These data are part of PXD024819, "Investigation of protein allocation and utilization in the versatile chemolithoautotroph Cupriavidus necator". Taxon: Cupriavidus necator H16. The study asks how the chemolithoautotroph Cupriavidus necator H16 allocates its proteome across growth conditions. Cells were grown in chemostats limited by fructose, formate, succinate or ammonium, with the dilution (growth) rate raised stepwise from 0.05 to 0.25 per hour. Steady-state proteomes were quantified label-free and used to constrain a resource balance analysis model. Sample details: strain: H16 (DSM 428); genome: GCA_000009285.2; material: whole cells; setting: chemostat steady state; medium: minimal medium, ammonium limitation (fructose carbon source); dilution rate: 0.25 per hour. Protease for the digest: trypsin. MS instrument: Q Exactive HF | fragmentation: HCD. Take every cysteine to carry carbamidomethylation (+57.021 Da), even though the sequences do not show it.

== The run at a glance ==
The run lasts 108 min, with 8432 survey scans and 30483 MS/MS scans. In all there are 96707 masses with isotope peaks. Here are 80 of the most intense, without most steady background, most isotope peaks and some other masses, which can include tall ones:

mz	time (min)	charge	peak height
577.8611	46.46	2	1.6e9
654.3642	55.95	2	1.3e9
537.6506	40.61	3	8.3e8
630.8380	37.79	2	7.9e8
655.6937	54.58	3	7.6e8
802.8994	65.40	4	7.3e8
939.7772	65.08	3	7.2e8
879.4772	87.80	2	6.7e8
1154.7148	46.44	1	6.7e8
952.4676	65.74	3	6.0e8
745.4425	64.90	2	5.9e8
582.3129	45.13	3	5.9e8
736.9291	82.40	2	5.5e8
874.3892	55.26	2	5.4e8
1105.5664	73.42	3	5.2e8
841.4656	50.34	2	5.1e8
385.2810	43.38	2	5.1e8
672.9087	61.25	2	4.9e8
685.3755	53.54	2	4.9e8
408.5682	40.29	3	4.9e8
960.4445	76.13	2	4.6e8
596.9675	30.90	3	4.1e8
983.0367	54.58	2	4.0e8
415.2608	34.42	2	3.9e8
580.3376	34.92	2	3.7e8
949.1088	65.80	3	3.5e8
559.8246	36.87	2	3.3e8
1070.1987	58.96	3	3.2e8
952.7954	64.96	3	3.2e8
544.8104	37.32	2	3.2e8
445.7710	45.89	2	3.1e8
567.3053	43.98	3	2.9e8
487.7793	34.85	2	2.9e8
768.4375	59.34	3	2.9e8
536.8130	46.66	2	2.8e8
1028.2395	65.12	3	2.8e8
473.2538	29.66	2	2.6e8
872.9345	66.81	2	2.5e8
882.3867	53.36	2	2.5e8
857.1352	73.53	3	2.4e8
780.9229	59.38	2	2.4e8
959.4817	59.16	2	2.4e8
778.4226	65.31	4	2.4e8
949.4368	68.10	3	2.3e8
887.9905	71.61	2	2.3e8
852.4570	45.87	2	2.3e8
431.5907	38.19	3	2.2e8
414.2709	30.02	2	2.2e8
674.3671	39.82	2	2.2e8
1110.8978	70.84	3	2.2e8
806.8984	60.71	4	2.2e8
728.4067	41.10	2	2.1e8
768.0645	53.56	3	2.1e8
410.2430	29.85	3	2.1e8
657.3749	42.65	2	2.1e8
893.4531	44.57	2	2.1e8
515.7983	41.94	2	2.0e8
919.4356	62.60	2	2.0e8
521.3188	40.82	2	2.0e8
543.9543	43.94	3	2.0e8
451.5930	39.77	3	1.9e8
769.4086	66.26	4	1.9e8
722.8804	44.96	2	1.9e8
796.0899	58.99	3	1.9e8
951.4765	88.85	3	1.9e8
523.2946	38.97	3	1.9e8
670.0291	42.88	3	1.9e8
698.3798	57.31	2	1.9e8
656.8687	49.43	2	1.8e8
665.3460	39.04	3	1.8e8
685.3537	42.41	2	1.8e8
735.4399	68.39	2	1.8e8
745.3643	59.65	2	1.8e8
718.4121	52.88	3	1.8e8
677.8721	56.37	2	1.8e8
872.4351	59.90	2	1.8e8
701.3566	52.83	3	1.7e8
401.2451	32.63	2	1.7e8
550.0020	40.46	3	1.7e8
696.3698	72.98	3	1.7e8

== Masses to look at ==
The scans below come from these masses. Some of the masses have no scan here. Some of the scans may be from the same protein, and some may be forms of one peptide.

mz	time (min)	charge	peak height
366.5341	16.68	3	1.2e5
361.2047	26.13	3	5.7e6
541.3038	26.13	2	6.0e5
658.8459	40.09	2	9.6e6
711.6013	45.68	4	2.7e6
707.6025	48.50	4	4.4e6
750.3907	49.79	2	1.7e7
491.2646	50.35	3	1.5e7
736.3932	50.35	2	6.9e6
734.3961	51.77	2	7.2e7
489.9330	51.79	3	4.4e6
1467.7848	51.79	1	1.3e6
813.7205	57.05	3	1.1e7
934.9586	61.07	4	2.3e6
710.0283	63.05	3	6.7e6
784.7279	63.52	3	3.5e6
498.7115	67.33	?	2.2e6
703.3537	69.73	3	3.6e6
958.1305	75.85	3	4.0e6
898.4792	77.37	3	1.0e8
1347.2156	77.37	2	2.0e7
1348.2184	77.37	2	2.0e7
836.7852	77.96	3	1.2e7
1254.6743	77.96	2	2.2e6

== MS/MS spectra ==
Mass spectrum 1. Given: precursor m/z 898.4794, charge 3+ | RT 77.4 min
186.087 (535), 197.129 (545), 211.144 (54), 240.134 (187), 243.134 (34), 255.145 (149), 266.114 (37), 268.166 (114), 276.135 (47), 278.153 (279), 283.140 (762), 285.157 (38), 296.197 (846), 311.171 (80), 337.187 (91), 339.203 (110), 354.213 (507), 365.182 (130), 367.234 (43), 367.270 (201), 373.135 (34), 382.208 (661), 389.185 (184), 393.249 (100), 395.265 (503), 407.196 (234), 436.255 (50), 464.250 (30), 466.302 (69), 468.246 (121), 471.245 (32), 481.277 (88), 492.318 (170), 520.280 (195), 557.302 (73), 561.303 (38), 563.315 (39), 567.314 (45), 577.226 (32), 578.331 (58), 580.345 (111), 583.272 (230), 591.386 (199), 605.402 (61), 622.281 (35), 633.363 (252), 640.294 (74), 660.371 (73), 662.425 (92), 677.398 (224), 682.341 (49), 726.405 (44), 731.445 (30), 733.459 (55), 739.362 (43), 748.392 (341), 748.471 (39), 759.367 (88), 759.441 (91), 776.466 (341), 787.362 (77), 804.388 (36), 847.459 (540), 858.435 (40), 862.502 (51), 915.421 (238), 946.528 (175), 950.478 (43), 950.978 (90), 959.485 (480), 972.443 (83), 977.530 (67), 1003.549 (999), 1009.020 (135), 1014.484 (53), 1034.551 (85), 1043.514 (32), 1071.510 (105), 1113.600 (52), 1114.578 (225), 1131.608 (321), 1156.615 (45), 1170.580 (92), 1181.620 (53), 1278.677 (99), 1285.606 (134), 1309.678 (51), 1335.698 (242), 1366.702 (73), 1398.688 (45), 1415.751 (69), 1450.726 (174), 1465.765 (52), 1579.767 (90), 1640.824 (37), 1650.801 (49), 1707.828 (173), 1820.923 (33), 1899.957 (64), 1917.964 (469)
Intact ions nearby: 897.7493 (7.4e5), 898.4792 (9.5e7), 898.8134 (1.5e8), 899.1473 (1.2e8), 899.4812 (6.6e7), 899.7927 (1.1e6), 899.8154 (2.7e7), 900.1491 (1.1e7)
Labelled peaks:
278.15 y_2+
407.20 y_3+
520.28 y_4+
633.36 y_5+
748.39 y_6+
847.46 y_7+
946.53 y_8+
1003.55 y_9+
1131.61 y_10+
1278.68 y_11+
1335.70 y_12+
1450.73 y_13+
1579.77 y_14+
1650.80 y_15+
1707.83 y_16+
1820.92 y_17+
1917.96 y_18+
959.49 y_18++
1009.02 y_19++
1156.62 y_22++
186.09 b_2+
283.14 b_3+
382.21 b_4+
578.33 b_6+
677.40 b_7+
776.47 b_8+
1415.75 b_15+
389.19 y_3-H2O+
1113.60 y_10-H2O+
1114.58 y_10-NH3+
557.30 y_10-H2O++
1899.96 y_18-H2O+
950.48 y_18-H2O++
950.98 y_18-NH3++
266.11 b_3-NH3+
365.18 b_4-NH3+
561.30 b_6-NH3+
660.37 b_7-NH3+
759.44 b_8-NH3+
255.15 a_3+
354.21 a_4+
748.47 a_8+
197.13 PV internal
211.14 PI internal
243.13 LE internal
268.17 PIG internal
276.14 FQ internal
285.16 QGV internal
296.20 VPV internal
311.17 NPV internal
339.20 PIGA internal
367.23 VPIG internal
373.14 GAED internal
393.25 PVPV internal
395.27 VPVV internal
468.25 PIGAE internal
471.25 DLLE internal
492.32 PVPVV internal
583.27 PIGAED internal
591.39 PVPVVV internal
605.40 PVVVPI internal
Putative peptide: ANPVPVVVPIGAEDGFQGVVDLLEMK (99%)
Source protein: Elongation factor G (fusA, Q0K611)

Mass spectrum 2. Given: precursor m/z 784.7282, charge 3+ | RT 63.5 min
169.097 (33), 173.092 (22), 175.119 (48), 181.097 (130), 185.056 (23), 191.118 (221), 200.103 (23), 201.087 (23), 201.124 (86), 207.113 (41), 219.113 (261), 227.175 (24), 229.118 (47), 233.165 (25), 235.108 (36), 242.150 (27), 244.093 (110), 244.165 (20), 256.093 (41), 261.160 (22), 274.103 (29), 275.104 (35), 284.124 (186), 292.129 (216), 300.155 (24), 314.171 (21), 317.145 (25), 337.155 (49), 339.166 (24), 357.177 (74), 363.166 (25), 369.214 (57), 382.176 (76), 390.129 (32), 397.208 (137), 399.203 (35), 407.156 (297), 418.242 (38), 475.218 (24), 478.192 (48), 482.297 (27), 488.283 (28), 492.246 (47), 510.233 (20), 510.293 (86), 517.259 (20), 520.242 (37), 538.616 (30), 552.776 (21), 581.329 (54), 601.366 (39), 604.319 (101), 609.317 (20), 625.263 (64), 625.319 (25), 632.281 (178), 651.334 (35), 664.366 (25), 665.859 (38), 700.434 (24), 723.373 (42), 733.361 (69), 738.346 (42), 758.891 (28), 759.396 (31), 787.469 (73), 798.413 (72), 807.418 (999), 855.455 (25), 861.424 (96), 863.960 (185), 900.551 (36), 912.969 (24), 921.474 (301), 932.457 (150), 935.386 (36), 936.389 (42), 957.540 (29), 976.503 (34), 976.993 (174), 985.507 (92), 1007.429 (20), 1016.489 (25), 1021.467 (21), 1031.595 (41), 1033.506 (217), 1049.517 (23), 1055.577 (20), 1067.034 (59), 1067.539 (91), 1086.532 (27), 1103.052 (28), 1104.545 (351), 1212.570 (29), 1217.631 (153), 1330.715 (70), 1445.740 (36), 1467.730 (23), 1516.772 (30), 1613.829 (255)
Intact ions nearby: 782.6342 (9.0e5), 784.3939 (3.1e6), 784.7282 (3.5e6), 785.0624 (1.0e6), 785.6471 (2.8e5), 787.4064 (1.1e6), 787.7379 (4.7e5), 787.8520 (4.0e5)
Labelled peaks:
418.24 y_3+
604.32 y_4+
733.36 y_5+
861.42 y_6+
932.46 y_7+
1033.51 y_8+
517.26 y_8++
1104.55 y_9+
552.78 y_9++
1217.63 y_10+
609.32 y_10++
1330.72 y_11+
665.86 y_11++
1445.74 y_12+
723.37 y_12++
1516.77 y_13+
758.89 y_13++
1613.83 y_14+
807.42 y_14++
863.96 y_15++
921.47 y_16++
985.51 y_17++
1067.03 y_18++
219.11 b_2+
382.18 b_3+
510.23 b_4+
625.26 b_5+
738.35 b_6+
1021.47 b_9+
1016.49 y_8-NH3+
1086.53 y_9-H2O+
798.41 y_14-H2O++
912.97 y_16-NH3++
976.50 y_17-H2O++
976.99 y_17-NH3++
191.12 a_2+
169.10 PA internal
173.09 AT internal
200.10 AQ internal
201.12 DI-CO internal
207.11 AY-CO internal
227.18 LL internal
229.12 DI internal
235.11 AY internal
244.09 QD internal
284.12 PAD internal
292.13 YQ internal
300.16 ADL internal
357.18 QDI internal
363.17 AYQ internal
397.21 DIPA internal
407.16 YQD internal
478.19 AYQD internal
510.29 PADLL internal
520.24 YQDI internal
581.33 PADLLA internal
759.40 y_13++ isotope
1067.54 y_18++ isotope
Putative peptide: FAYQDIPADLLATAQEWRDK selected as M+1 (99%)
Source protein: a variant or close relative of Elongation factor G (fusA, Q0K611)

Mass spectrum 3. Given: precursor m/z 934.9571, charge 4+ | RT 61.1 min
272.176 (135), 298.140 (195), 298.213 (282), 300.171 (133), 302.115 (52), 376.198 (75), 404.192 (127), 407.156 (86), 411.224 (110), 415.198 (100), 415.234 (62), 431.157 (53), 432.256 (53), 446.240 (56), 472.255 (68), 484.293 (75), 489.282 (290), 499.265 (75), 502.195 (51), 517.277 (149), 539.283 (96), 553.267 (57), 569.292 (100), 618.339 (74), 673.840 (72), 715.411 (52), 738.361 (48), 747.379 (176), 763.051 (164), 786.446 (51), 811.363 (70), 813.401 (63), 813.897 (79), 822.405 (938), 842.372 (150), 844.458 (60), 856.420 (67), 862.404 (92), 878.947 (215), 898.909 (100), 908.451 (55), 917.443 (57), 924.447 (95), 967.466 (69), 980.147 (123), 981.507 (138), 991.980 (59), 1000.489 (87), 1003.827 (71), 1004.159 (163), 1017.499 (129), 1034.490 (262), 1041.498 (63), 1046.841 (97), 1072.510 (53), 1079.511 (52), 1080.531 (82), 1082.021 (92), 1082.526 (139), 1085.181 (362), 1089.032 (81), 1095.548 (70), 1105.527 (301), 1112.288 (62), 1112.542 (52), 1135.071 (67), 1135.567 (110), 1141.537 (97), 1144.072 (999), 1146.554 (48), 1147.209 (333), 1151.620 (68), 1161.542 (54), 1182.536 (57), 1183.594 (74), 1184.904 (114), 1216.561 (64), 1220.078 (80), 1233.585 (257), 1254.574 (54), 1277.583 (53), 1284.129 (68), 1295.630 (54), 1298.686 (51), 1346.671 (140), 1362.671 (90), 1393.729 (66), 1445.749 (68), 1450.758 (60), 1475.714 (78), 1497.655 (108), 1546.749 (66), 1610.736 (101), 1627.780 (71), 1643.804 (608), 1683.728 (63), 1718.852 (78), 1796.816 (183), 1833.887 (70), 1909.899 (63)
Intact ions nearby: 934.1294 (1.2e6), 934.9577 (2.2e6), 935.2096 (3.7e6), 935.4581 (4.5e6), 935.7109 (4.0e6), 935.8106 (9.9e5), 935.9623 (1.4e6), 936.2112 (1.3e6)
Labelled peaks:
432.26 y_3+
618.34 y_4+
747.38 y_5+
862.40 y_6+
1034.49 y_8+
1105.53 y_9+
553.27 y_9++
1233.59 y_10+
1346.67 y_11+
673.84 y_11++
1475.71 y_12+
738.36 y_12++
1546.75 y_13+
1643.80 y_14+
822.41 y_14++
878.95 y_15++
1000.49 y_17++
1082.02 y_18++
1146.55 y_19++
1220.08 y_20++
1284.13 y_21++
856.42 y_21+++
908.45 y_23+++
980.15 y_25+++
1003.83 y_26+++
1046.84 y_27+++
1085.18 y_28+++
1147.21 y_29+++
1184.90 y_30+++
298.21 b_3+
484.29 b_4+
1298.69 b_12+
1445.75 b_13+
415.23 y_3-NH3+
1216.56 y_10-NH3+
813.40 y_14-H2O++
813.90 y_14-NH3++
991.98 y_17-NH3++
924.45 b_16-H2O++
272.18 IW-CO internal
298.14 PAE internal
300.17 IW internal
302.12 WD internal
407.16 YQD internal
411.22 IPAE internal
415.20 IWD internal
431.16 WDE internal
502.20 WDEA internal
539.28 PAELQ internal
1004.16 y_26+++ isotope
1082.53 y_18++ isotope
Putative peptide: AIIWDEASQGVKFEYQDIPAELQATADEWREK (99%)
Source protein: Elongation factor G (fusA, Q0K611)

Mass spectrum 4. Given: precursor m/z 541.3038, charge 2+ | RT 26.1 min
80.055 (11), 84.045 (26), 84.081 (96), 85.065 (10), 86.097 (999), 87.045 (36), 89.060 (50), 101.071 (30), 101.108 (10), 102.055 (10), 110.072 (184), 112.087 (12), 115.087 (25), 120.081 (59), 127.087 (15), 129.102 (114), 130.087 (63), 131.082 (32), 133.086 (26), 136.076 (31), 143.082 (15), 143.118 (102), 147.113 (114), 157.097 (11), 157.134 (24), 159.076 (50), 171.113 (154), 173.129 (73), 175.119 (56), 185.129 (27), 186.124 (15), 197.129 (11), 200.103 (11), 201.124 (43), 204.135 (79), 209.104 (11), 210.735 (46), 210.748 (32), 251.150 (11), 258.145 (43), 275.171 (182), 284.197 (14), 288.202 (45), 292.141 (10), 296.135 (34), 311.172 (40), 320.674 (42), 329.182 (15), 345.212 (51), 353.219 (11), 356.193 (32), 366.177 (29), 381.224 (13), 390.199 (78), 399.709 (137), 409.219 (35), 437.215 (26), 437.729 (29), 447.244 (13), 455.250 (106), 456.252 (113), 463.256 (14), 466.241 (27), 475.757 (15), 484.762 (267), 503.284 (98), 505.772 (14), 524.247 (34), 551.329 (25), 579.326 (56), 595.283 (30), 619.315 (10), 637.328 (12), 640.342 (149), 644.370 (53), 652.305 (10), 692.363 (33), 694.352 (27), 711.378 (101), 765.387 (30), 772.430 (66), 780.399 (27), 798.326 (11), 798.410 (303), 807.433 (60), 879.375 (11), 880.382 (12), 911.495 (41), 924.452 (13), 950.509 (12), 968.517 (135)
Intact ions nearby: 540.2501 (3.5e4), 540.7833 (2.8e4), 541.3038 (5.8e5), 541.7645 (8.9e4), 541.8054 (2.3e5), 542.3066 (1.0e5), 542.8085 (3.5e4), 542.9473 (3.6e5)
Labelled peaks:
147.11 y_1+
204.14 y_2+
275.17 y_3+
390.20 y_4+
503.28 y_5+
640.34 y_6+
320.67 y_6++
711.38 y_7+
356.19 y_7++
798.41 y_8+
399.71 y_8++
911.50 y_9+
456.25 y_9++
968.52 y_10+
484.76 y_10++
171.11 b_2+
284.20 b_3+
579.33 b_6+
807.43 b_8+
129.10 y_1-H2O+
130.09 y_1-NH3+
186.12 y_2-H2O+
258.15 y_3-NH3+
694.35 y_7-NH3+
780.40 y_8-H2O+
447.24 y_9-H2O++
950.51 y_10-H2O+
475.76 y_10-H2O++
353.22 b_4-H2O+
143.12 a_2+
551.33 a_6+
131.08 SA-CO internal
159.08 SA internal
173.13 IS-CO internal
201.12 IS internal
209.10 AH internal
251.15 HI internal
296.14 SAH internal
329.18 GISA internal
366.18 HID internal
409.22 ISAH internal
437.22 AHID internal
84.08 imm K-NH3
86.10 imm L/I
101.11 imm K
110.07 imm H
Putative peptide: IGISAHIDAGK (99%)
Source protein: Elongation factor G (fusA, Q0K611)

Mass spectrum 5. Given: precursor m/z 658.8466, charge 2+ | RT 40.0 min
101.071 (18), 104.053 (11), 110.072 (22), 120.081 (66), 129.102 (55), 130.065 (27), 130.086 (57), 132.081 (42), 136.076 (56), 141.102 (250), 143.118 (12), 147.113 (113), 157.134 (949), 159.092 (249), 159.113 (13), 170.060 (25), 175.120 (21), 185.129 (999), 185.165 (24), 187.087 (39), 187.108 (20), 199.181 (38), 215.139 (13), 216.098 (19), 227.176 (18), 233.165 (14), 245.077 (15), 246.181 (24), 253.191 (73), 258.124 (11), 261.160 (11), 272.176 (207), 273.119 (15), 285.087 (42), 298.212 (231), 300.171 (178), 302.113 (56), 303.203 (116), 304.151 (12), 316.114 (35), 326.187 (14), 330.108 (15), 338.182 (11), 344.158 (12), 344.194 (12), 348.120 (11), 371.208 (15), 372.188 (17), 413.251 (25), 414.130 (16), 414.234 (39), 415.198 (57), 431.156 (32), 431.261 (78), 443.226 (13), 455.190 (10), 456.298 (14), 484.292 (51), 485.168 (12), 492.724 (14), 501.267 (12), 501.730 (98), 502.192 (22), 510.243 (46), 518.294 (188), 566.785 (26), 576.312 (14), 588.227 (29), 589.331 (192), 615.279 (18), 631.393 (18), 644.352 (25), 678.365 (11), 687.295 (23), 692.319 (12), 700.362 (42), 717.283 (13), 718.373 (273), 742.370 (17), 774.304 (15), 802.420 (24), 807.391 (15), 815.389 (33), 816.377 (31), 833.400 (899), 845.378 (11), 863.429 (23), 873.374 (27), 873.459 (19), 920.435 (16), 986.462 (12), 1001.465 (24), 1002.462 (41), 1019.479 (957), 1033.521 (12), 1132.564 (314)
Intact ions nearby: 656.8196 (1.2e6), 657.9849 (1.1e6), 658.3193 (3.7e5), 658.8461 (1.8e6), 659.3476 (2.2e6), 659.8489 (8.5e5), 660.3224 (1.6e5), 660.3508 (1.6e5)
Labelled peaks:
147.11 y_1+
246.18 y_2+
303.20 y_3+
431.26 y_4+
518.29 y_5+
589.33 y_6+
718.37 y_7+
833.40 y_8+
1019.48 y_9+
510.24 y_9++
1132.56 y_10+
566.79 y_10++
185.13 b_2+
298.21 b_3+
484.29 b_4+
129.10 y_1-H2O+
130.09 y_1-NH3+
413.25 y_4-H2O+
414.23 y_4-NH3+
501.27 y_5-NH3+
700.36 y_7-H2O+
815.39 y_8-H2O+
816.38 y_8-NH3+
1001.47 y_9-H2O+
1002.46 y_9-NH3+
501.73 y_9-NH3++
157.13 a_2+
456.30 a_4+
199.18 II-CO internal
216.10 SQ internal
227.18 II internal
245.08 DE internal
272.18 IW-CO internal
273.12 SQG internal
300.17 IW internal
302.11 WD internal
316.11 DEA internal
344.16 ASQG internal
372.19 SQGV internal
415.20 IWD internal
431.16 WDE internal
502.19 WDEA internal
101.07 imm Q
159.09 imm W
Putative peptide: AIIWDEASQGVK (99%)
Source protein: Elongation factor G (fusA, Q0K611)

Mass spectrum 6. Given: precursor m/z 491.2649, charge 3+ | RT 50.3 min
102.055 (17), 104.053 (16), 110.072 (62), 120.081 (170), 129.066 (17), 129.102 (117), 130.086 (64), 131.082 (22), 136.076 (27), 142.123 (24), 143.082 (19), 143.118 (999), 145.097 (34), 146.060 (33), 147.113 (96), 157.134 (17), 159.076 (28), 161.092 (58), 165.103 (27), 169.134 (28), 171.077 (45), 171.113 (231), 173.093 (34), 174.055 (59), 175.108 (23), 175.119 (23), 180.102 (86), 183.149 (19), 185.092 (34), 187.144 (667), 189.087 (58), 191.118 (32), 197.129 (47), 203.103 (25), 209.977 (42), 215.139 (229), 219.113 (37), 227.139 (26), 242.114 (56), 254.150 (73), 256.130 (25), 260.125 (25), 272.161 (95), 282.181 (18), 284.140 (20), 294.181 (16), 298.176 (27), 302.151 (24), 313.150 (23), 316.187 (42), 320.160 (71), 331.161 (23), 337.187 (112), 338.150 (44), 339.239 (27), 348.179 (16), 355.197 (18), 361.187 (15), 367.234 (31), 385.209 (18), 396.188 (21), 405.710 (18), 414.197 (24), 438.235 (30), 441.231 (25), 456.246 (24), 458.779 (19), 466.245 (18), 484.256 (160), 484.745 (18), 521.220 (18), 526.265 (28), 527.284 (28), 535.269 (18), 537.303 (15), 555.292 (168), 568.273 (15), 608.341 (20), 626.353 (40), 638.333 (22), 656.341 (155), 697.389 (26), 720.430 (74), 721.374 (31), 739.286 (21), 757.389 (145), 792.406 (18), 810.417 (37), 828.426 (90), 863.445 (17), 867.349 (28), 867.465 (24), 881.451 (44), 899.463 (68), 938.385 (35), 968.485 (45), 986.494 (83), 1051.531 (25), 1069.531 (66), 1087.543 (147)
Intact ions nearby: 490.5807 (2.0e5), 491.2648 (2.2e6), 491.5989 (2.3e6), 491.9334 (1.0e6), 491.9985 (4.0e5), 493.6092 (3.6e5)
Labelled peaks:
147.11 y_1+
337.19 y_2+
484.26 y_3+
555.29 y_4+
656.34 y_5+
757.39 y_6+
828.43 y_7+
899.46 y_8+
986.49 y_9+
1087.54 y_10+
171.11 b_2+
272.16 b_3+
129.10 y_1-H2O+
130.09 y_1-NH3+
320.16 y_2-NH3+
466.25 y_3-H2O+
638.33 y_5-H2O+
810.42 y_7-H2O+
405.71 y_7-H2O++
881.45 y_8-H2O+
441.23 y_8-H2O++
968.49 y_9-H2O+
484.75 y_9-H2O++
1069.53 y_10-H2O+
535.27 y_10-H2O++
254.15 b_3-H2O+
367.23 b_4-H2O+
626.35 b_7-H2O+
697.39 b_8-H2O+
143.12 a_2+
131.08 SA-CO internal
143.08 AA internal
145.10 AT-CO internal
159.08 SA internal
161.09 TS-CO internal
171.08 TS-H2O internal
173.09 AT internal
175.11 TT-CO internal
185.09 TT-H2O internal
187.14 IT-CO internal
189.09 TS internal
191.12 AF-CO internal
197.13 IT-H2O internal
203.10 TT internal
215.14 IT internal
219.11 AF internal
242.11 TSA-H2O internal
260.13 TSA internal
298.18 TIT-H2O internal
316.19 TIT internal
331.16 TSAA internal
338.15 FW[+3.9949] internal
120.08 imm F
Putative peptide: GITITSAATTAFW[+3.9949]K (90%)
Source protein: Elongation factor G (fusA, Q0K611)

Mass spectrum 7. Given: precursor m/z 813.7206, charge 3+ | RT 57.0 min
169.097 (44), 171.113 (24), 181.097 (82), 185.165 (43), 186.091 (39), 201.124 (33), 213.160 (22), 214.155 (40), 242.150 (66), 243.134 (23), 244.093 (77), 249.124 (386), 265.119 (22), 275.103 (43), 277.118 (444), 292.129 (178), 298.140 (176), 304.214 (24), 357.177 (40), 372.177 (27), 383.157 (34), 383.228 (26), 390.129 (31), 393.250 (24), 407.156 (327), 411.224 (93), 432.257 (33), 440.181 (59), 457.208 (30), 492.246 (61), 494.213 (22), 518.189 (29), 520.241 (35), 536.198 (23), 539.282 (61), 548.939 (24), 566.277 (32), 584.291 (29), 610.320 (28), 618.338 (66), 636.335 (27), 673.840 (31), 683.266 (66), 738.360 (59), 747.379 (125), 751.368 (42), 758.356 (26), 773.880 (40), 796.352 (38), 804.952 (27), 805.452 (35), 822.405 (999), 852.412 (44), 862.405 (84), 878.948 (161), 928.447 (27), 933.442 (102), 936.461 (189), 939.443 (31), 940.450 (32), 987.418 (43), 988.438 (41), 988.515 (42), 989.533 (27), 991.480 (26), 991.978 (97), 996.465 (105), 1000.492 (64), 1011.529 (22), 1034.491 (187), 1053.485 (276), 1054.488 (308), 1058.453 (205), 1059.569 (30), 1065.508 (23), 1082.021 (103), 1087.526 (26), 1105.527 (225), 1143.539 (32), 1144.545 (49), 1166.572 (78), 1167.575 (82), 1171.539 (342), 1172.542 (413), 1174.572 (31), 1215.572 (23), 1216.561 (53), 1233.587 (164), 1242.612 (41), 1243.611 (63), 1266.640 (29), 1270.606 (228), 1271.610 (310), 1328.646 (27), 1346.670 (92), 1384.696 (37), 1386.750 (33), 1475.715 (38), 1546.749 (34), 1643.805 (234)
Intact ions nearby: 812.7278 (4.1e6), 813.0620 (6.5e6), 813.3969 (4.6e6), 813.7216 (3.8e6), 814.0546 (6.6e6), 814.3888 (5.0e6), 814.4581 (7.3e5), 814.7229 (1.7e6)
Relative to scan 3, the neutral mass is about 1297.66 Da lighter. Recurring here: that scan's y_12+, y_12++, y_13+, y_14+, y_14++, y_15++, y_17++ and y_18++.
Labelled peaks:
432.26 y_3+
618.34 y_4+
747.38 y_5+
862.41 y_6+
933.44 y_7+
1034.49 y_8+
1105.53 y_9+
1233.59 y_10+
1346.67 y_11+
673.84 y_11++
1475.72 y_12+
738.36 y_12++
1546.75 y_13+
773.88 y_13++
1643.81 y_14+
822.41 y_14++
878.95 y_15++
936.46 y_16++
1000.49 y_17++
1082.02 y_18++
277.12 b_2+
440.18 b_3+
683.27 b_5+
796.35 b_6+
1087.53 y_9-H2O+
1215.57 y_10-H2O+
1216.56 y_10-NH3+
991.48 y_17-H2O++
991.98 y_17-NH3++
249.12 a_2+
169.10 PA internal
214.16 LQ-CO internal
242.15 LQ internal
243.13 EL internal
244.09 QD internal
292.13 YQ internal
298.14 PAE internal
357.18 QDI internal
407.16 YQD internal
411.22 IPAE internal
520.24 YQDI internal
536.20 EYQD internal
539.28 PAELQ internal
610.32 PAELQA internal
Putative peptide: FEYQDIPAELQATADEWREK (99%)
Source protein: Elongation factor G (fusA, Q0K611)

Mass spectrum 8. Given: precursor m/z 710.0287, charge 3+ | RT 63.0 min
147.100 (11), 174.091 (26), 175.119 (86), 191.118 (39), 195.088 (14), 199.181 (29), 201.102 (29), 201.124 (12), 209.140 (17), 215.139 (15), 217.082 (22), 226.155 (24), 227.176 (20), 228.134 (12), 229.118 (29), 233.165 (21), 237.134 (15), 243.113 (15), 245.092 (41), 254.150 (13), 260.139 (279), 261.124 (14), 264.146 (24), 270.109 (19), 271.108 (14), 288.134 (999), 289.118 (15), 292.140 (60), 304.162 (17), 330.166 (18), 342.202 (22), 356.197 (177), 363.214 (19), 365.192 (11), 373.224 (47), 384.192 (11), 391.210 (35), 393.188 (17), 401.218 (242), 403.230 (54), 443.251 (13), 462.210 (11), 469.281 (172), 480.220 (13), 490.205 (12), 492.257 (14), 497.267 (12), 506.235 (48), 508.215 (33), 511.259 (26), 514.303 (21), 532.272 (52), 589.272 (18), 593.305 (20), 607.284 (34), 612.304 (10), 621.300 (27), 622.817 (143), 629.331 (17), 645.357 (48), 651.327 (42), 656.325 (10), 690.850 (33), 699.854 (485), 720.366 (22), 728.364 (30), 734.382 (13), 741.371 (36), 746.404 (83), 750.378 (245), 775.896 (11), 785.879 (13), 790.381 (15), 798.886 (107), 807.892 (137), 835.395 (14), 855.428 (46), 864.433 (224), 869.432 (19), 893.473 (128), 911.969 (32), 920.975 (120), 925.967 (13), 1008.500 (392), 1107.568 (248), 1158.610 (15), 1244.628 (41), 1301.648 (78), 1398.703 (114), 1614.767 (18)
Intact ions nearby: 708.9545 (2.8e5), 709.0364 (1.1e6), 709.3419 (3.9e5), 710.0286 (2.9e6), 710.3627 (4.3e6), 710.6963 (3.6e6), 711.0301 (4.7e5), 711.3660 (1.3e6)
Labelled peaks:
175.12 y_1+
304.16 y_2+
403.23 y_3+
532.27 y_4+
645.36 y_5+
746.40 y_6+
893.47 y_7+
1008.50 y_8+
1107.57 y_9+
1244.63 y_10+
622.82 y_10++
1301.65 y_11+
651.33 y_11++
1398.70 y_12+
699.85 y_12++
750.38 y_13++
1614.77 y_14+
807.89 y_14++
864.43 y_15++
920.98 y_16++
174.09 b_1+
288.13 b_2+
401.22 b_3+
514.30 b_4+
629.33 b_5+
511.26 b_9++
365.19 y_6-NH3++
690.85 y_12-H2O++
741.37 y_13-H2O++
798.89 y_14-H2O++
855.43 y_15-H2O++
911.97 y_16-H2O++
271.11 b_2-NH3+
384.19 b_3-NH3+
612.30 b_5-NH3+
260.14 a_2+
373.22 a_3+
195.09 GH internal
199.18 II-CO internal
201.12 ID-CO internal
209.14 HV-CO internal
215.14 TI internal
217.08 DT internal
227.18 II internal
228.13 NI internal
229.12 ID internal
237.13 HV internal
292.14 PGH internal
330.17 IDT internal
342.20 IID internal
391.21 PGHV internal
393.19 TPGH internal
443.25 IIDT internal
506.24 PGHVD internal
Putative peptide: [+26.0157]-FNIIDTPGHVDFTIEVER (70%)
Source protein: Elongation factor G (fusA, Q0K611), if the peptide is right

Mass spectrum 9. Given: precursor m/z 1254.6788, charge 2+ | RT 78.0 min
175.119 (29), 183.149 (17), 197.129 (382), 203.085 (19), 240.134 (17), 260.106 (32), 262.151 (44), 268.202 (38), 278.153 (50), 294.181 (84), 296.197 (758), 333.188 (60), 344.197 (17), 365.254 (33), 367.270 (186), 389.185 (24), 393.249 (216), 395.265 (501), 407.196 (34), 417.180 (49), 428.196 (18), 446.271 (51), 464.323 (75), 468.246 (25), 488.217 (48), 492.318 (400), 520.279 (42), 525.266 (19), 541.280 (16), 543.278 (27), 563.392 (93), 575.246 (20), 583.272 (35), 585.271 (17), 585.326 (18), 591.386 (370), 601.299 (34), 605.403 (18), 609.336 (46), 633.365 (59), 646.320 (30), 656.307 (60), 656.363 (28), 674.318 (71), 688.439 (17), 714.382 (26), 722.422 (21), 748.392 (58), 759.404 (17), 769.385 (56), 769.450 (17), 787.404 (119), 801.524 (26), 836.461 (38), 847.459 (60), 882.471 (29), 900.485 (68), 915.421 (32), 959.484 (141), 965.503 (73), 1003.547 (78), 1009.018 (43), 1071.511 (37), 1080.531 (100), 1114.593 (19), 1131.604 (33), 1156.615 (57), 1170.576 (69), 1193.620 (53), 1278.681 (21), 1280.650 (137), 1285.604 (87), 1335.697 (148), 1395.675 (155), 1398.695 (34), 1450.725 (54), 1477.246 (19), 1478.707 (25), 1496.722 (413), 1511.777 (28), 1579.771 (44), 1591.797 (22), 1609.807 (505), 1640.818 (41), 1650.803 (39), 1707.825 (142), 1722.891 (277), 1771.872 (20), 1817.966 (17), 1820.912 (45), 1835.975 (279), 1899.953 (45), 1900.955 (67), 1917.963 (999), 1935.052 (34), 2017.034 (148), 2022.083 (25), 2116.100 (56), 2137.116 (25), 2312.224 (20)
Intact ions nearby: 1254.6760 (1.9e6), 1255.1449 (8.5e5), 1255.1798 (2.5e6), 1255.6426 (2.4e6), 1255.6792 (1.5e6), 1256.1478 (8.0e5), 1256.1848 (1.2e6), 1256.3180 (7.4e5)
Compared with scan 1, the neutral mass is about 185.07 Da lighter. The peaks in common include that scan's y_14+, y_15+, y_16+, y_17+, y_18+, y_18++, y_19++ and y_22++. Shifted by that mass: that scan's b_4+ to 197.13 (b_2+ here), b_6+ to 393.25 (b_4+ here), b_7+ to 492.32 (b_5+ here), b_8+ to 591.39 (b_6+ here).
Labelled peaks:
278.15 y_2+
407.20 y_3+
520.28 y_4+
633.37 y_5+
748.39 y_6+
847.46 y_7+
1003.55 y_9+
1131.60 y_10+
1278.68 y_11+
1335.70 y_12+
1450.73 y_13+
1579.77 y_14+
1650.80 y_15+
1707.83 y_16+
1820.91 y_17+
1917.96 y_18+
959.48 y_18++
2017.03 y_19+
1009.02 y_19++
2116.10 y_20+
2312.22 y_22+
1156.62 y_22++
197.13 b_2+
294.18 b_3+
393.25 b_4+
492.32 b_5+
591.39 b_6+
688.44 b_7+
801.52 b_8+
389.19 y_3-H2O+
1899.95 y_18-H2O+
365.25 a_4+
464.32 a_5+
563.39 a_6+
296.20 VPV internal
395.27 VPVV internal
468.25 PIGAE internal
583.27 PIGAED internal
605.40 PVVVPI internal
1900.96 y_18-H2O+ isotope
Putative peptide: PVPVVVPIGAEDGFQGVVDLLEMK (99%)
Source protein: Elongation factor G (fusA, Q0K611)

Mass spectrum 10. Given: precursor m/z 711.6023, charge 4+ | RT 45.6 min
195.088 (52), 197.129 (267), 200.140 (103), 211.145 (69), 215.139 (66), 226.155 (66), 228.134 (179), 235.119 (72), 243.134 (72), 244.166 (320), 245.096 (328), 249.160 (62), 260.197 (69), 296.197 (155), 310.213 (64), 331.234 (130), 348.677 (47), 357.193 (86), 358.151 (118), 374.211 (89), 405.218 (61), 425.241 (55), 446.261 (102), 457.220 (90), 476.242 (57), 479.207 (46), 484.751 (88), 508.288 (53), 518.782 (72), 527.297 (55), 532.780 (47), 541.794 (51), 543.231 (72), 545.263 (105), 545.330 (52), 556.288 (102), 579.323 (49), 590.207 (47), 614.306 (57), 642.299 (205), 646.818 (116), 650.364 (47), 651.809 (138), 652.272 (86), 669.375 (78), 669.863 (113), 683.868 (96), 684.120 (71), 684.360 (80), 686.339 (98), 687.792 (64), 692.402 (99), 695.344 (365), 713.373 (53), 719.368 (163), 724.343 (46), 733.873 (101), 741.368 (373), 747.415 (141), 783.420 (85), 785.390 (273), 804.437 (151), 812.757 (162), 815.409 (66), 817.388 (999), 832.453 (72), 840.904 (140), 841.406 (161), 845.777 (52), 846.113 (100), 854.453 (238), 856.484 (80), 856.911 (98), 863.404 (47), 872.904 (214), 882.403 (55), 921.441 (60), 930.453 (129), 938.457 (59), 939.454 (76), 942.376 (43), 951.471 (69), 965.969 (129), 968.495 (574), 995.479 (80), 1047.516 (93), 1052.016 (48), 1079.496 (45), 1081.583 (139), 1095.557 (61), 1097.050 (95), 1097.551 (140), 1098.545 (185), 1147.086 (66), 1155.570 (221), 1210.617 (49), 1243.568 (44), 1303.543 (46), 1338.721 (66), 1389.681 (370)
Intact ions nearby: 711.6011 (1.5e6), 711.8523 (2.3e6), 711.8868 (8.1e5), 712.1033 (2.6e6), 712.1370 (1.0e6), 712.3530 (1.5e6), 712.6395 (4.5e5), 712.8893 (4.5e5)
Labelled peaks:
260.20 y_2+
331.23 y_3+
446.26 y_4+
545.33 y_5+
692.40 y_6+
1098.55 y_10+
1155.57 y_11+
646.82 y_12++
1389.68 y_13+
695.34 y_13++
817.39 y_15++
545.26 y_15+++
938.46 y_17++
995.48 y_18++
1052.02 y_19++
543.23 b_5+
642.30 b_6+
741.37 b_7+
854.45 b_8+
968.50 b_9+
484.75 b_9++
1081.58 b_10+
1210.62 b_11+
930.45 b_18++
686.34 y_13-H2O++
785.39 y_15-CH4SO++
872.90 y_16-H2O++
724.34 b_7-NH3+
951.47 b_9-NH3+
476.24 b_9-NH3++
532.78 b_10-NH3++
921.44 b_18-H2O++
614.31 a_6+
713.37 a_7+
195.09 GH internal
200.14 LN-CO internal
215.14 LE-CO internal
228.13 LN internal
235.12 PH internal
243.13 LE internal
245.10 PM[+15.9949] internal
358.15 YGH internal
457.22 YGHV internal
479.21 PM[+15.9949]PH internal
Putative peptide: GQYGHVVLNLEPM[+15.9949]PHGGGYEFVDAIK (99%)
Source protein: a variant or close relative of Elongation factor G (fusA, Q0K611)

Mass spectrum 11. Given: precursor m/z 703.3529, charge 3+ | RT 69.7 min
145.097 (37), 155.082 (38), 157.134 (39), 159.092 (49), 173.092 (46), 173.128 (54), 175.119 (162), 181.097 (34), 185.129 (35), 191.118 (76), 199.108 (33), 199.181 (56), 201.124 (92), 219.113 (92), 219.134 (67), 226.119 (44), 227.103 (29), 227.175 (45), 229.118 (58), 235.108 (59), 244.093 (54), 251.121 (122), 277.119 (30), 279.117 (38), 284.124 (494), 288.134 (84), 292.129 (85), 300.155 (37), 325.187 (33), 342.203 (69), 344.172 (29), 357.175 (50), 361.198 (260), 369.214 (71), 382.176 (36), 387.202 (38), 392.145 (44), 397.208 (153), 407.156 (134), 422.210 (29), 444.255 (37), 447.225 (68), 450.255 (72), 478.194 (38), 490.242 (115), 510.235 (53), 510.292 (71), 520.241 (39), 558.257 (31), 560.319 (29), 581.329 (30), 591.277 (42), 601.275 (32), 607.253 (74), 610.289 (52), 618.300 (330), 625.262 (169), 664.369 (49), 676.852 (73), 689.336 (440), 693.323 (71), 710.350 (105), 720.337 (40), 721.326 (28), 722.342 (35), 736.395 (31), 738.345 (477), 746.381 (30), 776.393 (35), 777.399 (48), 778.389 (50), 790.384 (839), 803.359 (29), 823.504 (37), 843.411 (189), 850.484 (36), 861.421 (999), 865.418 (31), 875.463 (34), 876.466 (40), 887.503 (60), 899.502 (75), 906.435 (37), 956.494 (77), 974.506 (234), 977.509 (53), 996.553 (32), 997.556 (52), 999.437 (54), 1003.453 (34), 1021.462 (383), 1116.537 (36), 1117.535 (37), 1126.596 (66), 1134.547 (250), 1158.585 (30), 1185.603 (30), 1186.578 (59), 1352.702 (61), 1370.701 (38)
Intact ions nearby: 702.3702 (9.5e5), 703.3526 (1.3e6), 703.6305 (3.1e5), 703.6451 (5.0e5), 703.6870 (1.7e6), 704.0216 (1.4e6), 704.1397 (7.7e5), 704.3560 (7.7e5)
Labelled peaks:
175.12 y_1+
361.20 y_2+
490.24 y_3+
618.30 y_4+
689.34 y_5+
790.38 y_6+
861.42 y_7+
974.51 y_8+
1370.70 y_12+
219.11 b_2+
382.18 b_3+
510.24 b_4+
625.26 b_5+
738.35 b_6+
906.44 b_8+
1021.46 b_9+
1134.55 b_10+
344.17 y_2-NH3+
601.28 y_4-NH3+
843.41 y_7-H2O+
422.21 y_7-H2O++
956.49 y_8-H2O+
1352.70 y_12-H2O+
676.85 y_12-H2O++
607.25 b_5-H2O+
720.34 b_6-H2O+
721.33 b_6-NH3+
1003.45 b_9-H2O+
1116.54 b_10-H2O+
191.12 a_2+
710.35 a_6+
145.10 AT-CO internal
155.08 AT-H2O internal
157.13 LA-CO internal
173.09 AT internal
185.13 LA internal
199.18 LL-CO internal
201.12 DI-CO internal
227.18 LL internal
229.12 DI internal
235.11 AY internal
244.09 QD internal
284.12 PAD internal
292.13 YQ internal
300.16 ADL internal
342.20 DLL internal
357.18 QDI internal
397.21 DIPA internal
407.16 YQD internal
478.19 AYQD internal
510.29 PADLL internal
520.24 YQDI internal
581.33 PADLLA internal
159.09 imm W
1117.54 b_10-H2O+ isotope
Putative peptide: FAYQDIPADLLATAQEWR (99%)
Source protein: a variant or close relative of Elongation factor G (fusA, Q0K611)

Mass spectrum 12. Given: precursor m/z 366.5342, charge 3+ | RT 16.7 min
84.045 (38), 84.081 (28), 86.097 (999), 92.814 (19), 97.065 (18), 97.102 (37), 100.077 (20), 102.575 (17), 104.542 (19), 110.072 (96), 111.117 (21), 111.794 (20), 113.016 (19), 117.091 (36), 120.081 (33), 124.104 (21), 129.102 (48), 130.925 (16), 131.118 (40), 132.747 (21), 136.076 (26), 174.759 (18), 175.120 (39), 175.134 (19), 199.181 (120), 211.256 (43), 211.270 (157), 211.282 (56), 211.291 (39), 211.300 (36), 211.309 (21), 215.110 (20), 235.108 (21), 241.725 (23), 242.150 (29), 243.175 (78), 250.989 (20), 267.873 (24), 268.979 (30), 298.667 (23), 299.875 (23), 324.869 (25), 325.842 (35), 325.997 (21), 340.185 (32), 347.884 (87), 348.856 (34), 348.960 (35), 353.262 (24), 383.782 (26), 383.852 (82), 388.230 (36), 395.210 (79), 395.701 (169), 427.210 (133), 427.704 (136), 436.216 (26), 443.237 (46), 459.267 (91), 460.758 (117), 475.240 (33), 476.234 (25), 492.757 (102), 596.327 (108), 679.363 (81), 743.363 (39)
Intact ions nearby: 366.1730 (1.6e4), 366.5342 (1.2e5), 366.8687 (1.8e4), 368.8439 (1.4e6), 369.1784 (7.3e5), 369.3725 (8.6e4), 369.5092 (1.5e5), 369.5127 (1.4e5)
Labelled peaks:
175.12 y_1+
388.23 y_3+
459.27 y_4+
596.33 y_5+
298.67 y_5++
743.36 y_6+
436.22 y_7++
492.76 y_8++
679.36 y_6-CH4SO+
427.70 y_7-NH3++
460.76 y_8-CH4SO++
199.18 a_2+
242.15 LQ internal
84.05 imm Q-NH3
86.10 imm L/I
110.07 imm H
Putative peptide: ILQM[+15.9949]HANVR (99%)
Source protein: a variant or close relative of Elongation factor G (fusA, Q0K611)

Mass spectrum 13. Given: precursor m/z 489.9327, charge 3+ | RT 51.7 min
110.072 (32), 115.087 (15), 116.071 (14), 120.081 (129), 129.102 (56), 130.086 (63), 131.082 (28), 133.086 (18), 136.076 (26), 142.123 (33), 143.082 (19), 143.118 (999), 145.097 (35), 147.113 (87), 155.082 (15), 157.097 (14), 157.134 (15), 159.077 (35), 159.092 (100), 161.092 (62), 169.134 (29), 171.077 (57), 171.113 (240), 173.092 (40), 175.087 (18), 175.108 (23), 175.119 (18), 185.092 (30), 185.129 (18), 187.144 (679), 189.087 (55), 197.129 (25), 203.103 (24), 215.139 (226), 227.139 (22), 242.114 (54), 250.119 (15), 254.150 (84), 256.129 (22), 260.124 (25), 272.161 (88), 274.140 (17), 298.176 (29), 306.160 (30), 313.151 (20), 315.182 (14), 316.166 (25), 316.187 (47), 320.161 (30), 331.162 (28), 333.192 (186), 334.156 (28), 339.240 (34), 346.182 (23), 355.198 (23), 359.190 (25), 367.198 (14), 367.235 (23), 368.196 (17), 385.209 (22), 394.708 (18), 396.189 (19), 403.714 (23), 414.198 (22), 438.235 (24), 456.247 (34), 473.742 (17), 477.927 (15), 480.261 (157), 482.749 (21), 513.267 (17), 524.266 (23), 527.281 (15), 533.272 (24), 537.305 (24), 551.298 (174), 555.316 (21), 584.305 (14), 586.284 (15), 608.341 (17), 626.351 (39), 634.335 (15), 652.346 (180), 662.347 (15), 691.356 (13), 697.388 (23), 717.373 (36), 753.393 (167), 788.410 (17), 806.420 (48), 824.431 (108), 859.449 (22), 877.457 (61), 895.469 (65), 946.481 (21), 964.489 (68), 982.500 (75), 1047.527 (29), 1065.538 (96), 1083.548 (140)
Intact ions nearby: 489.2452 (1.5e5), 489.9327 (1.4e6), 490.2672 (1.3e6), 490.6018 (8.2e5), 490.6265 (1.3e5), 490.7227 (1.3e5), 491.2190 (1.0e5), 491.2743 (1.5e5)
Relative to scan 6, the neutral mass is about 4.00 Da lighter. Shared peaks include scan 6's b_2+, b_3+ and y_1+. Moved by the same mass: scan 6's y_2+ to 333.19, y_3+ to 480.26, y_4+ to 551.30, y_5+ to 652.35, y_6+ to 753.39.
Labelled peaks:
147.11 y_1+
333.19 y_2+
480.26 y_3+
551.30 y_4+
652.35 y_5+
753.39 y_6+
824.43 y_7+
895.47 y_8+
982.50 y_9+
1083.55 y_10+
171.11 b_2+
272.16 b_3+
129.10 y_1-H2O+
130.09 y_1-NH3+
315.18 y_2-H2O+
316.17 y_2-NH3+
634.34 y_5-H2O+
368.20 y_6-H2O++
806.42 y_7-H2O+
403.71 y_7-H2O++
877.46 y_8-H2O+
964.49 y_9-H2O+
482.75 y_9-H2O++
1065.54 y_10-H2O+
533.27 y_10-H2O++
254.15 b_3-H2O+
367.24 b_4-H2O+
555.32 b_6-H2O+
626.35 b_7-H2O+
697.39 b_8-H2O+
143.12 a_2+
115.09 AA-CO internal
131.08 SA-CO internal
143.08 AA internal
145.10 AT-CO internal
155.08 AT-H2O internal
159.08 SA internal
161.09 TS-CO internal
171.08 TS-H2O internal
173.09 AT internal
175.11 TT-CO internal
185.09 TT-H2O internal
187.14 IT-CO internal
189.09 TS internal
197.13 IT-H2O internal
203.10 TT internal
215.14 IT internal
242.11 TSA-H2O internal
256.13 ATT-H2O internal
260.12 TSA internal
274.14 ATT internal
298.18 TIT-H2O internal
306.16 FW-CO internal
316.19 TIT internal
320.16 TAF internal
331.16 TSAA internal
334.16 FW internal
120.08 imm F
159.09 imm W
Putative peptide: GITITSAATTAFWK (99%)
Source protein: Elongation factor G (fusA, Q0K611)

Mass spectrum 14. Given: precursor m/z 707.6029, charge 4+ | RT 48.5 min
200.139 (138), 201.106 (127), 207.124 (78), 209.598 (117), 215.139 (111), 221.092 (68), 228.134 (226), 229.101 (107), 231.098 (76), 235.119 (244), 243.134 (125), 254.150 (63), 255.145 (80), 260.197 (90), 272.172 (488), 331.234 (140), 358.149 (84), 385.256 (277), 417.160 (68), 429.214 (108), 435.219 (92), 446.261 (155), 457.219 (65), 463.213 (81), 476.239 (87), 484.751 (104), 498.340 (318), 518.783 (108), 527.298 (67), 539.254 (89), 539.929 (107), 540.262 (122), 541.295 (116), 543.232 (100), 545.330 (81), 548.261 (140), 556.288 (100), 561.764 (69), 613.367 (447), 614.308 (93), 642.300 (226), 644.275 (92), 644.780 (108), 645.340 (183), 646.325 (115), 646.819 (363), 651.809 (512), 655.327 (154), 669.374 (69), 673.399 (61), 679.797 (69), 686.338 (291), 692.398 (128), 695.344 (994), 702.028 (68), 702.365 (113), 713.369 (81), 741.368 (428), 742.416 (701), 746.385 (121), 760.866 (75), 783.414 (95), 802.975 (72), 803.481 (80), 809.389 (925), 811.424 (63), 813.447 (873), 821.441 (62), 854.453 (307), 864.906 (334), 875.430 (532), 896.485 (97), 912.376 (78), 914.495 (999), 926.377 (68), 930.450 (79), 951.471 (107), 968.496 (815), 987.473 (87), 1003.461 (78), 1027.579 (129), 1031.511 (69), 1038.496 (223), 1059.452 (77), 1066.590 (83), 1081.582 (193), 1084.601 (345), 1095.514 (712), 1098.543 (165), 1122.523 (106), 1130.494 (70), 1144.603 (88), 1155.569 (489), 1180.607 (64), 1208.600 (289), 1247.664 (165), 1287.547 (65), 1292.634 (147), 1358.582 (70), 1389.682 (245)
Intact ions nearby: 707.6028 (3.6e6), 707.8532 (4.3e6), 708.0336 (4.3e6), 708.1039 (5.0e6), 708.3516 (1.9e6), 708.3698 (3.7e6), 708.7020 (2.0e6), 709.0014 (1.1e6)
Compared with scan 10, this peptide measures about 16.00 Da lighter. The peaks in common include that scan's y_4+, y_5+, y_6+, y_10+, y_11+, y_12++, y_13+ and y_13++. Moved by the same mass, divided by the ion's charge: that scan's y_15++ to 809.39, y_15+++ to 539.93, y_17++ to 930.45, y_18++ to 987.47.
Labelled peaks:
260.20 y_2+
331.23 y_3+
446.26 y_4+
545.33 y_5+
692.40 y_6+
821.44 y_7+
1098.54 y_10+
1155.57 y_11+
1292.63 y_12+
646.82 y_12++
1389.68 y_13+
695.34 y_13++
760.87 y_14++
809.39 y_15++
539.93 y_15+++
930.45 y_17++
987.47 y_18++
543.23 b_5+
642.30 b_6+
741.37 b_7+
854.45 b_8+
968.50 b_9+
484.75 b_9++
1081.58 b_10+
541.30 b_10++
686.34 y_13-H2O++
864.91 y_16-H2O++
951.47 b_9-NH3+
476.24 b_9-NH3++
645.34 b_12-H2O++
614.31 a_6+
713.37 a_7+
358.15 YGH internal
457.22 YGHV internal
463.21 PMPH internal
539.25 YEFV internal
540.26 y_15+++ isotope
Putative peptide: GQYGHVVLNLEPMPHGGGYEFVDAIK (99%)
Source protein: a variant or close relative of Elongation factor G (fusA, Q0K611)
Probably co-isolated: IRDLM[+15.9949]TEYGLTAEDILPR (3+, m/z 708.03): y_2+ 272.17, y_3+ 385.26, y_4+ 498.34, y_5+ 613.37, b_6+ 746.39, y_7+ 813.45, b_7+ 875.43, y_8+ 914.50, y_9+ 1027.58, b_8+ 1038.50, y_10+ 1084.60, b_9+ 1095.51, b_10+ 1208.60, y_11+ 1247.66

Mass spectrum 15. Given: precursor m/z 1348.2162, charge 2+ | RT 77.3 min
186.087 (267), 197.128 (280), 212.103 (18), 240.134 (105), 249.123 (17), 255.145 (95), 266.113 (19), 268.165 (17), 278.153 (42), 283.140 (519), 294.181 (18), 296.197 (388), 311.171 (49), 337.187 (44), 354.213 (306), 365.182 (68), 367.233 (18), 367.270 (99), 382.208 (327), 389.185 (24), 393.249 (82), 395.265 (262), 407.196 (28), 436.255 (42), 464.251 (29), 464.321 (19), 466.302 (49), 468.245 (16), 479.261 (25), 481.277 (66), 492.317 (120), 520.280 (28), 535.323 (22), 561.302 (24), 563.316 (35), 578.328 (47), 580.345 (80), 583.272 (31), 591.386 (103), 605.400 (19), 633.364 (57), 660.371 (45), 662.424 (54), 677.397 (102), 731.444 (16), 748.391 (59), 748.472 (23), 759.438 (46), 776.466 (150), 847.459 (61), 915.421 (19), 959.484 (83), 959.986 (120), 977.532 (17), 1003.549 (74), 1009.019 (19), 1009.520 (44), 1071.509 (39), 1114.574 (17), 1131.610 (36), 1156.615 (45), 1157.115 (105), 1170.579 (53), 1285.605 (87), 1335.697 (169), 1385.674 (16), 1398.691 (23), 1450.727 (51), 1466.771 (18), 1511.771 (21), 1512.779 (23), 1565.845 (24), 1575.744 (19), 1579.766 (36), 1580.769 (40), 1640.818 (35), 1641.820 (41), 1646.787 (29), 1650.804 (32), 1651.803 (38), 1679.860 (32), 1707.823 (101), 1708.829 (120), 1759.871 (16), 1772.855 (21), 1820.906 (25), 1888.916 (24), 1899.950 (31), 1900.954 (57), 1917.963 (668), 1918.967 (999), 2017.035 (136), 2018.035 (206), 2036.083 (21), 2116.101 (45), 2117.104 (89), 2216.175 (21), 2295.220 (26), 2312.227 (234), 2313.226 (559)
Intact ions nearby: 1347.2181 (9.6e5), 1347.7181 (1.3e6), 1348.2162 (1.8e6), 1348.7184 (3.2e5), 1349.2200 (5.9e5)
Labelled peaks:
278.15 y_2+
407.20 y_3+
520.28 y_4+
633.36 y_5+
748.39 y_6+
847.46 y_7+
1003.55 y_9+
1131.61 y_10+
1335.70 y_12+
1450.73 y_13+
1579.77 y_14+
1650.80 y_15+
1707.82 y_16+
1820.91 y_17+
1917.96 y_18+
959.48 y_18++
2017.04 y_19+
1009.02 y_19++
2116.10 y_20+
2312.23 y_22+
1156.62 y_22++
186.09 b_2+
283.14 b_3+
382.21 b_4+
479.26 b_5+
578.33 b_6+
677.40 b_7+
776.47 b_8+
389.19 y_3-H2O+
1114.57 y_10-NH3+
1899.95 y_18-H2O+
266.11 b_3-NH3+
365.18 b_4-NH3+
561.30 b_6-NH3+
660.37 b_7-NH3+
759.44 b_8-NH3+
255.15 a_3+
354.21 a_4+
748.47 a_8+
197.13 PV internal
212.10 NP internal
268.17 PIG internal
294.18 PVP internal
296.20 VPV internal
311.17 NPV internal
367.23 VPIG internal
393.25 PVPV internal
395.27 VPVV internal
468.25 PIGAE internal
492.32 PVPVV internal
583.27 PIGAED internal
591.39 PVPVVV internal
605.40 PVVVPI internal
959.99 y_18++ isotope
1009.52 y_19++ isotope
1157.12 y_22++ isotope
1580.77 y_14+ isotope
1651.80 y_15+ isotope
1708.83 y_16+ isotope
1900.95 y_18-H2O+ isotope
1918.97 y_18+ isotope
2018.04 y_19+ isotope
2117.10 y_20+ isotope
2313.23 y_22+ isotope
Putative peptide: ANPVPVVVPIGAEDGFQGVVDLLEMK selected as M+2 (99%)
Source protein: Elongation factor G (fusA, Q0K611)

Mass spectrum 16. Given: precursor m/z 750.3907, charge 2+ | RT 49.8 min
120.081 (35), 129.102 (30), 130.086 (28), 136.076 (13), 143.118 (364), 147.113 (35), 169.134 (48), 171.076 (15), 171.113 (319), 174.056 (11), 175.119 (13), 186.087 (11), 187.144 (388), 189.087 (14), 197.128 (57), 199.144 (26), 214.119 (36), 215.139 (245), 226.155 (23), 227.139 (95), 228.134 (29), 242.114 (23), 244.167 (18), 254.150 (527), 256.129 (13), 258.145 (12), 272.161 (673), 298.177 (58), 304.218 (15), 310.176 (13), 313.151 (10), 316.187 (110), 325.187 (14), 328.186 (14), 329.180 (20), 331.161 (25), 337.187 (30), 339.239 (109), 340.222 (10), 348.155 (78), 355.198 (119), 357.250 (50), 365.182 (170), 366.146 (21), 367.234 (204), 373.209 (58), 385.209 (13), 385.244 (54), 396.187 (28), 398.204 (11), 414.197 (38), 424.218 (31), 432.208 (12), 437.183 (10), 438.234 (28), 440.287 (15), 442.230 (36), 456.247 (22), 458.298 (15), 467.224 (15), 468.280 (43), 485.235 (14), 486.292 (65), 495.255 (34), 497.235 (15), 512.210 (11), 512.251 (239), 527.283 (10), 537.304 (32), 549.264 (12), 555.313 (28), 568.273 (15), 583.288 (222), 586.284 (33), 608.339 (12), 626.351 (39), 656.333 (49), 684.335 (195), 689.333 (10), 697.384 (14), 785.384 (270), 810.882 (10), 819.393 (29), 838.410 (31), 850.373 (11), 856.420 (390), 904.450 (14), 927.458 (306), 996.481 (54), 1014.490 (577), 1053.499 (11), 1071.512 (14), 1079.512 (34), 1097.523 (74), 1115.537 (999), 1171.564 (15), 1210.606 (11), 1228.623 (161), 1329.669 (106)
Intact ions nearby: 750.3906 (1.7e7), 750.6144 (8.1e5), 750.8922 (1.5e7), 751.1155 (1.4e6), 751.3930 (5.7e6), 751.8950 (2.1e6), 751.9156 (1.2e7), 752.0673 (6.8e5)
Compared with scan 13, this peptide measures about 31.99 Da heavier. The peaks in common include that scan's b_2+, b_3+ and y_1+. Shifted by that mass: that scan's y_2+ to 365.18, y_3+ to 512.25, y_4+ to 583.29, y_5+ to 684.34, y_6+ to 785.38.
Labelled peaks:
147.11 y_1+
365.18 y_2+
512.25 y_3+
583.29 y_4+
684.34 y_5+
785.38 y_6+
856.42 y_7+
927.46 y_8+
1014.49 y_9+
1115.54 y_10+
1228.62 y_11+
1329.67 y_12+
171.11 b_2+
272.16 b_3+
385.24 b_4+
486.29 b_5+
129.10 y_1-H2O+
130.09 y_1-NH3+
348.16 y_2-NH3+
838.41 y_7-H2O+
996.48 y_9-H2O+
1097.52 y_10-H2O+
549.26 y_10-H2O++
1210.61 y_11-H2O+
656.33 y_12-H2O++
254.15 b_3-H2O+
367.23 b_4-H2O+
468.28 b_5-H2O+
555.31 b_6-H2O+
626.35 b_7-H2O+
697.38 b_8-H2O+
143.12 a_2+
244.17 a_3+
357.25 a_4+
458.30 a_5+
171.08 TS-H2O internal
187.14 IT-CO internal
189.09 TS internal
197.13 IT-H2O internal
215.14 IT internal
298.18 TIT-H2O internal
316.19 TIT internal
331.16 TSAA internal
366.15 FW[+31.9898] internal
373.21 ITSA internal
437.18 AFW[+31.9898] internal
120.08 imm F
Putative peptide: GITITSAATTAFW[+31.9898]K (90%)
Source protein: Elongation factor G (fusA, Q0K611)

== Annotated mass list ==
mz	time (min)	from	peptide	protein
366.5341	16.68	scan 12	ILQM[+15.9949]HANVR	a variant or close relative of fusA
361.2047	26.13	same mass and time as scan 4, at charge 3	IGISAHIDAGK	fusA
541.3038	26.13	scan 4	IGISAHIDAGK	fusA
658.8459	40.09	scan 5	AIIWDEASQGVK	fusA
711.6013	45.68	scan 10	GQYGHVVLNLEPM[+15.9949]PHGGGYEFVDAIK	a variant or close relative of fusA
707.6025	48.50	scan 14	GQYGHVVLNLEPMPHGGGYEFVDAIK	a variant or close relative of fusA
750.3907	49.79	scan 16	GITITSAATTAFW[+31.9898]K	fusA
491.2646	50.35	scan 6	GITITSAATTAFW[+3.9949]K	fusA
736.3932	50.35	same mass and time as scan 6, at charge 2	GITITSAATTAFW[+3.9949]K	fusA
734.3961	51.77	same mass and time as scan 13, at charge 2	GITITSAATTAFWK	fusA
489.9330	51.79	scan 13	GITITSAATTAFWK	fusA
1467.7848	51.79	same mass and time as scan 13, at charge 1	GITITSAATTAFWK	fusA
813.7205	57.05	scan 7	FEYQDIPAELQATADEWREK	fusA
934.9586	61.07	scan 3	AIIWDEASQGVKFEYQDIPAELQATADEWREK	fusA
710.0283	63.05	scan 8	[+26.0157]-FNIIDTPGHVDFTIEVER (uncertain)	fusA, if the peptide is right
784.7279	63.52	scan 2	FAYQDIPADLLATAQEWRDK selected as M+1	a variant or close relative of fusA
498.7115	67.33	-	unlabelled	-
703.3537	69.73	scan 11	FAYQDIPADLLATAQEWR	a variant or close relative of fusA
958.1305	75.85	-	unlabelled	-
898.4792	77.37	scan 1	ANPVPVVVPIGAEDGFQGVVDLLEMK	fusA
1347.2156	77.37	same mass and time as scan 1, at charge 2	ANPVPVVVPIGAEDGFQGVVDLLEMK	fusA
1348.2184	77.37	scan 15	ANPVPVVVPIGAEDGFQGVVDLLEMK selected as M+2	fusA
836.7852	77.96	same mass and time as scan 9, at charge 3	PVPVVVPIGAEDGFQGVVDLLEMK	fusA
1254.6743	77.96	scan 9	PVPVVVPIGAEDGFQGVVDLLEMK	fusA

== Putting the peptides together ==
- Scans 1, 2, 3, 4, 5, 6, 7, 9, 10, 11, 12, 13, 14, 15 and 16: 11 peptides of Elongation factor G (fusA, Q0K611) or of its close relatives. Scan 8 may belong here too.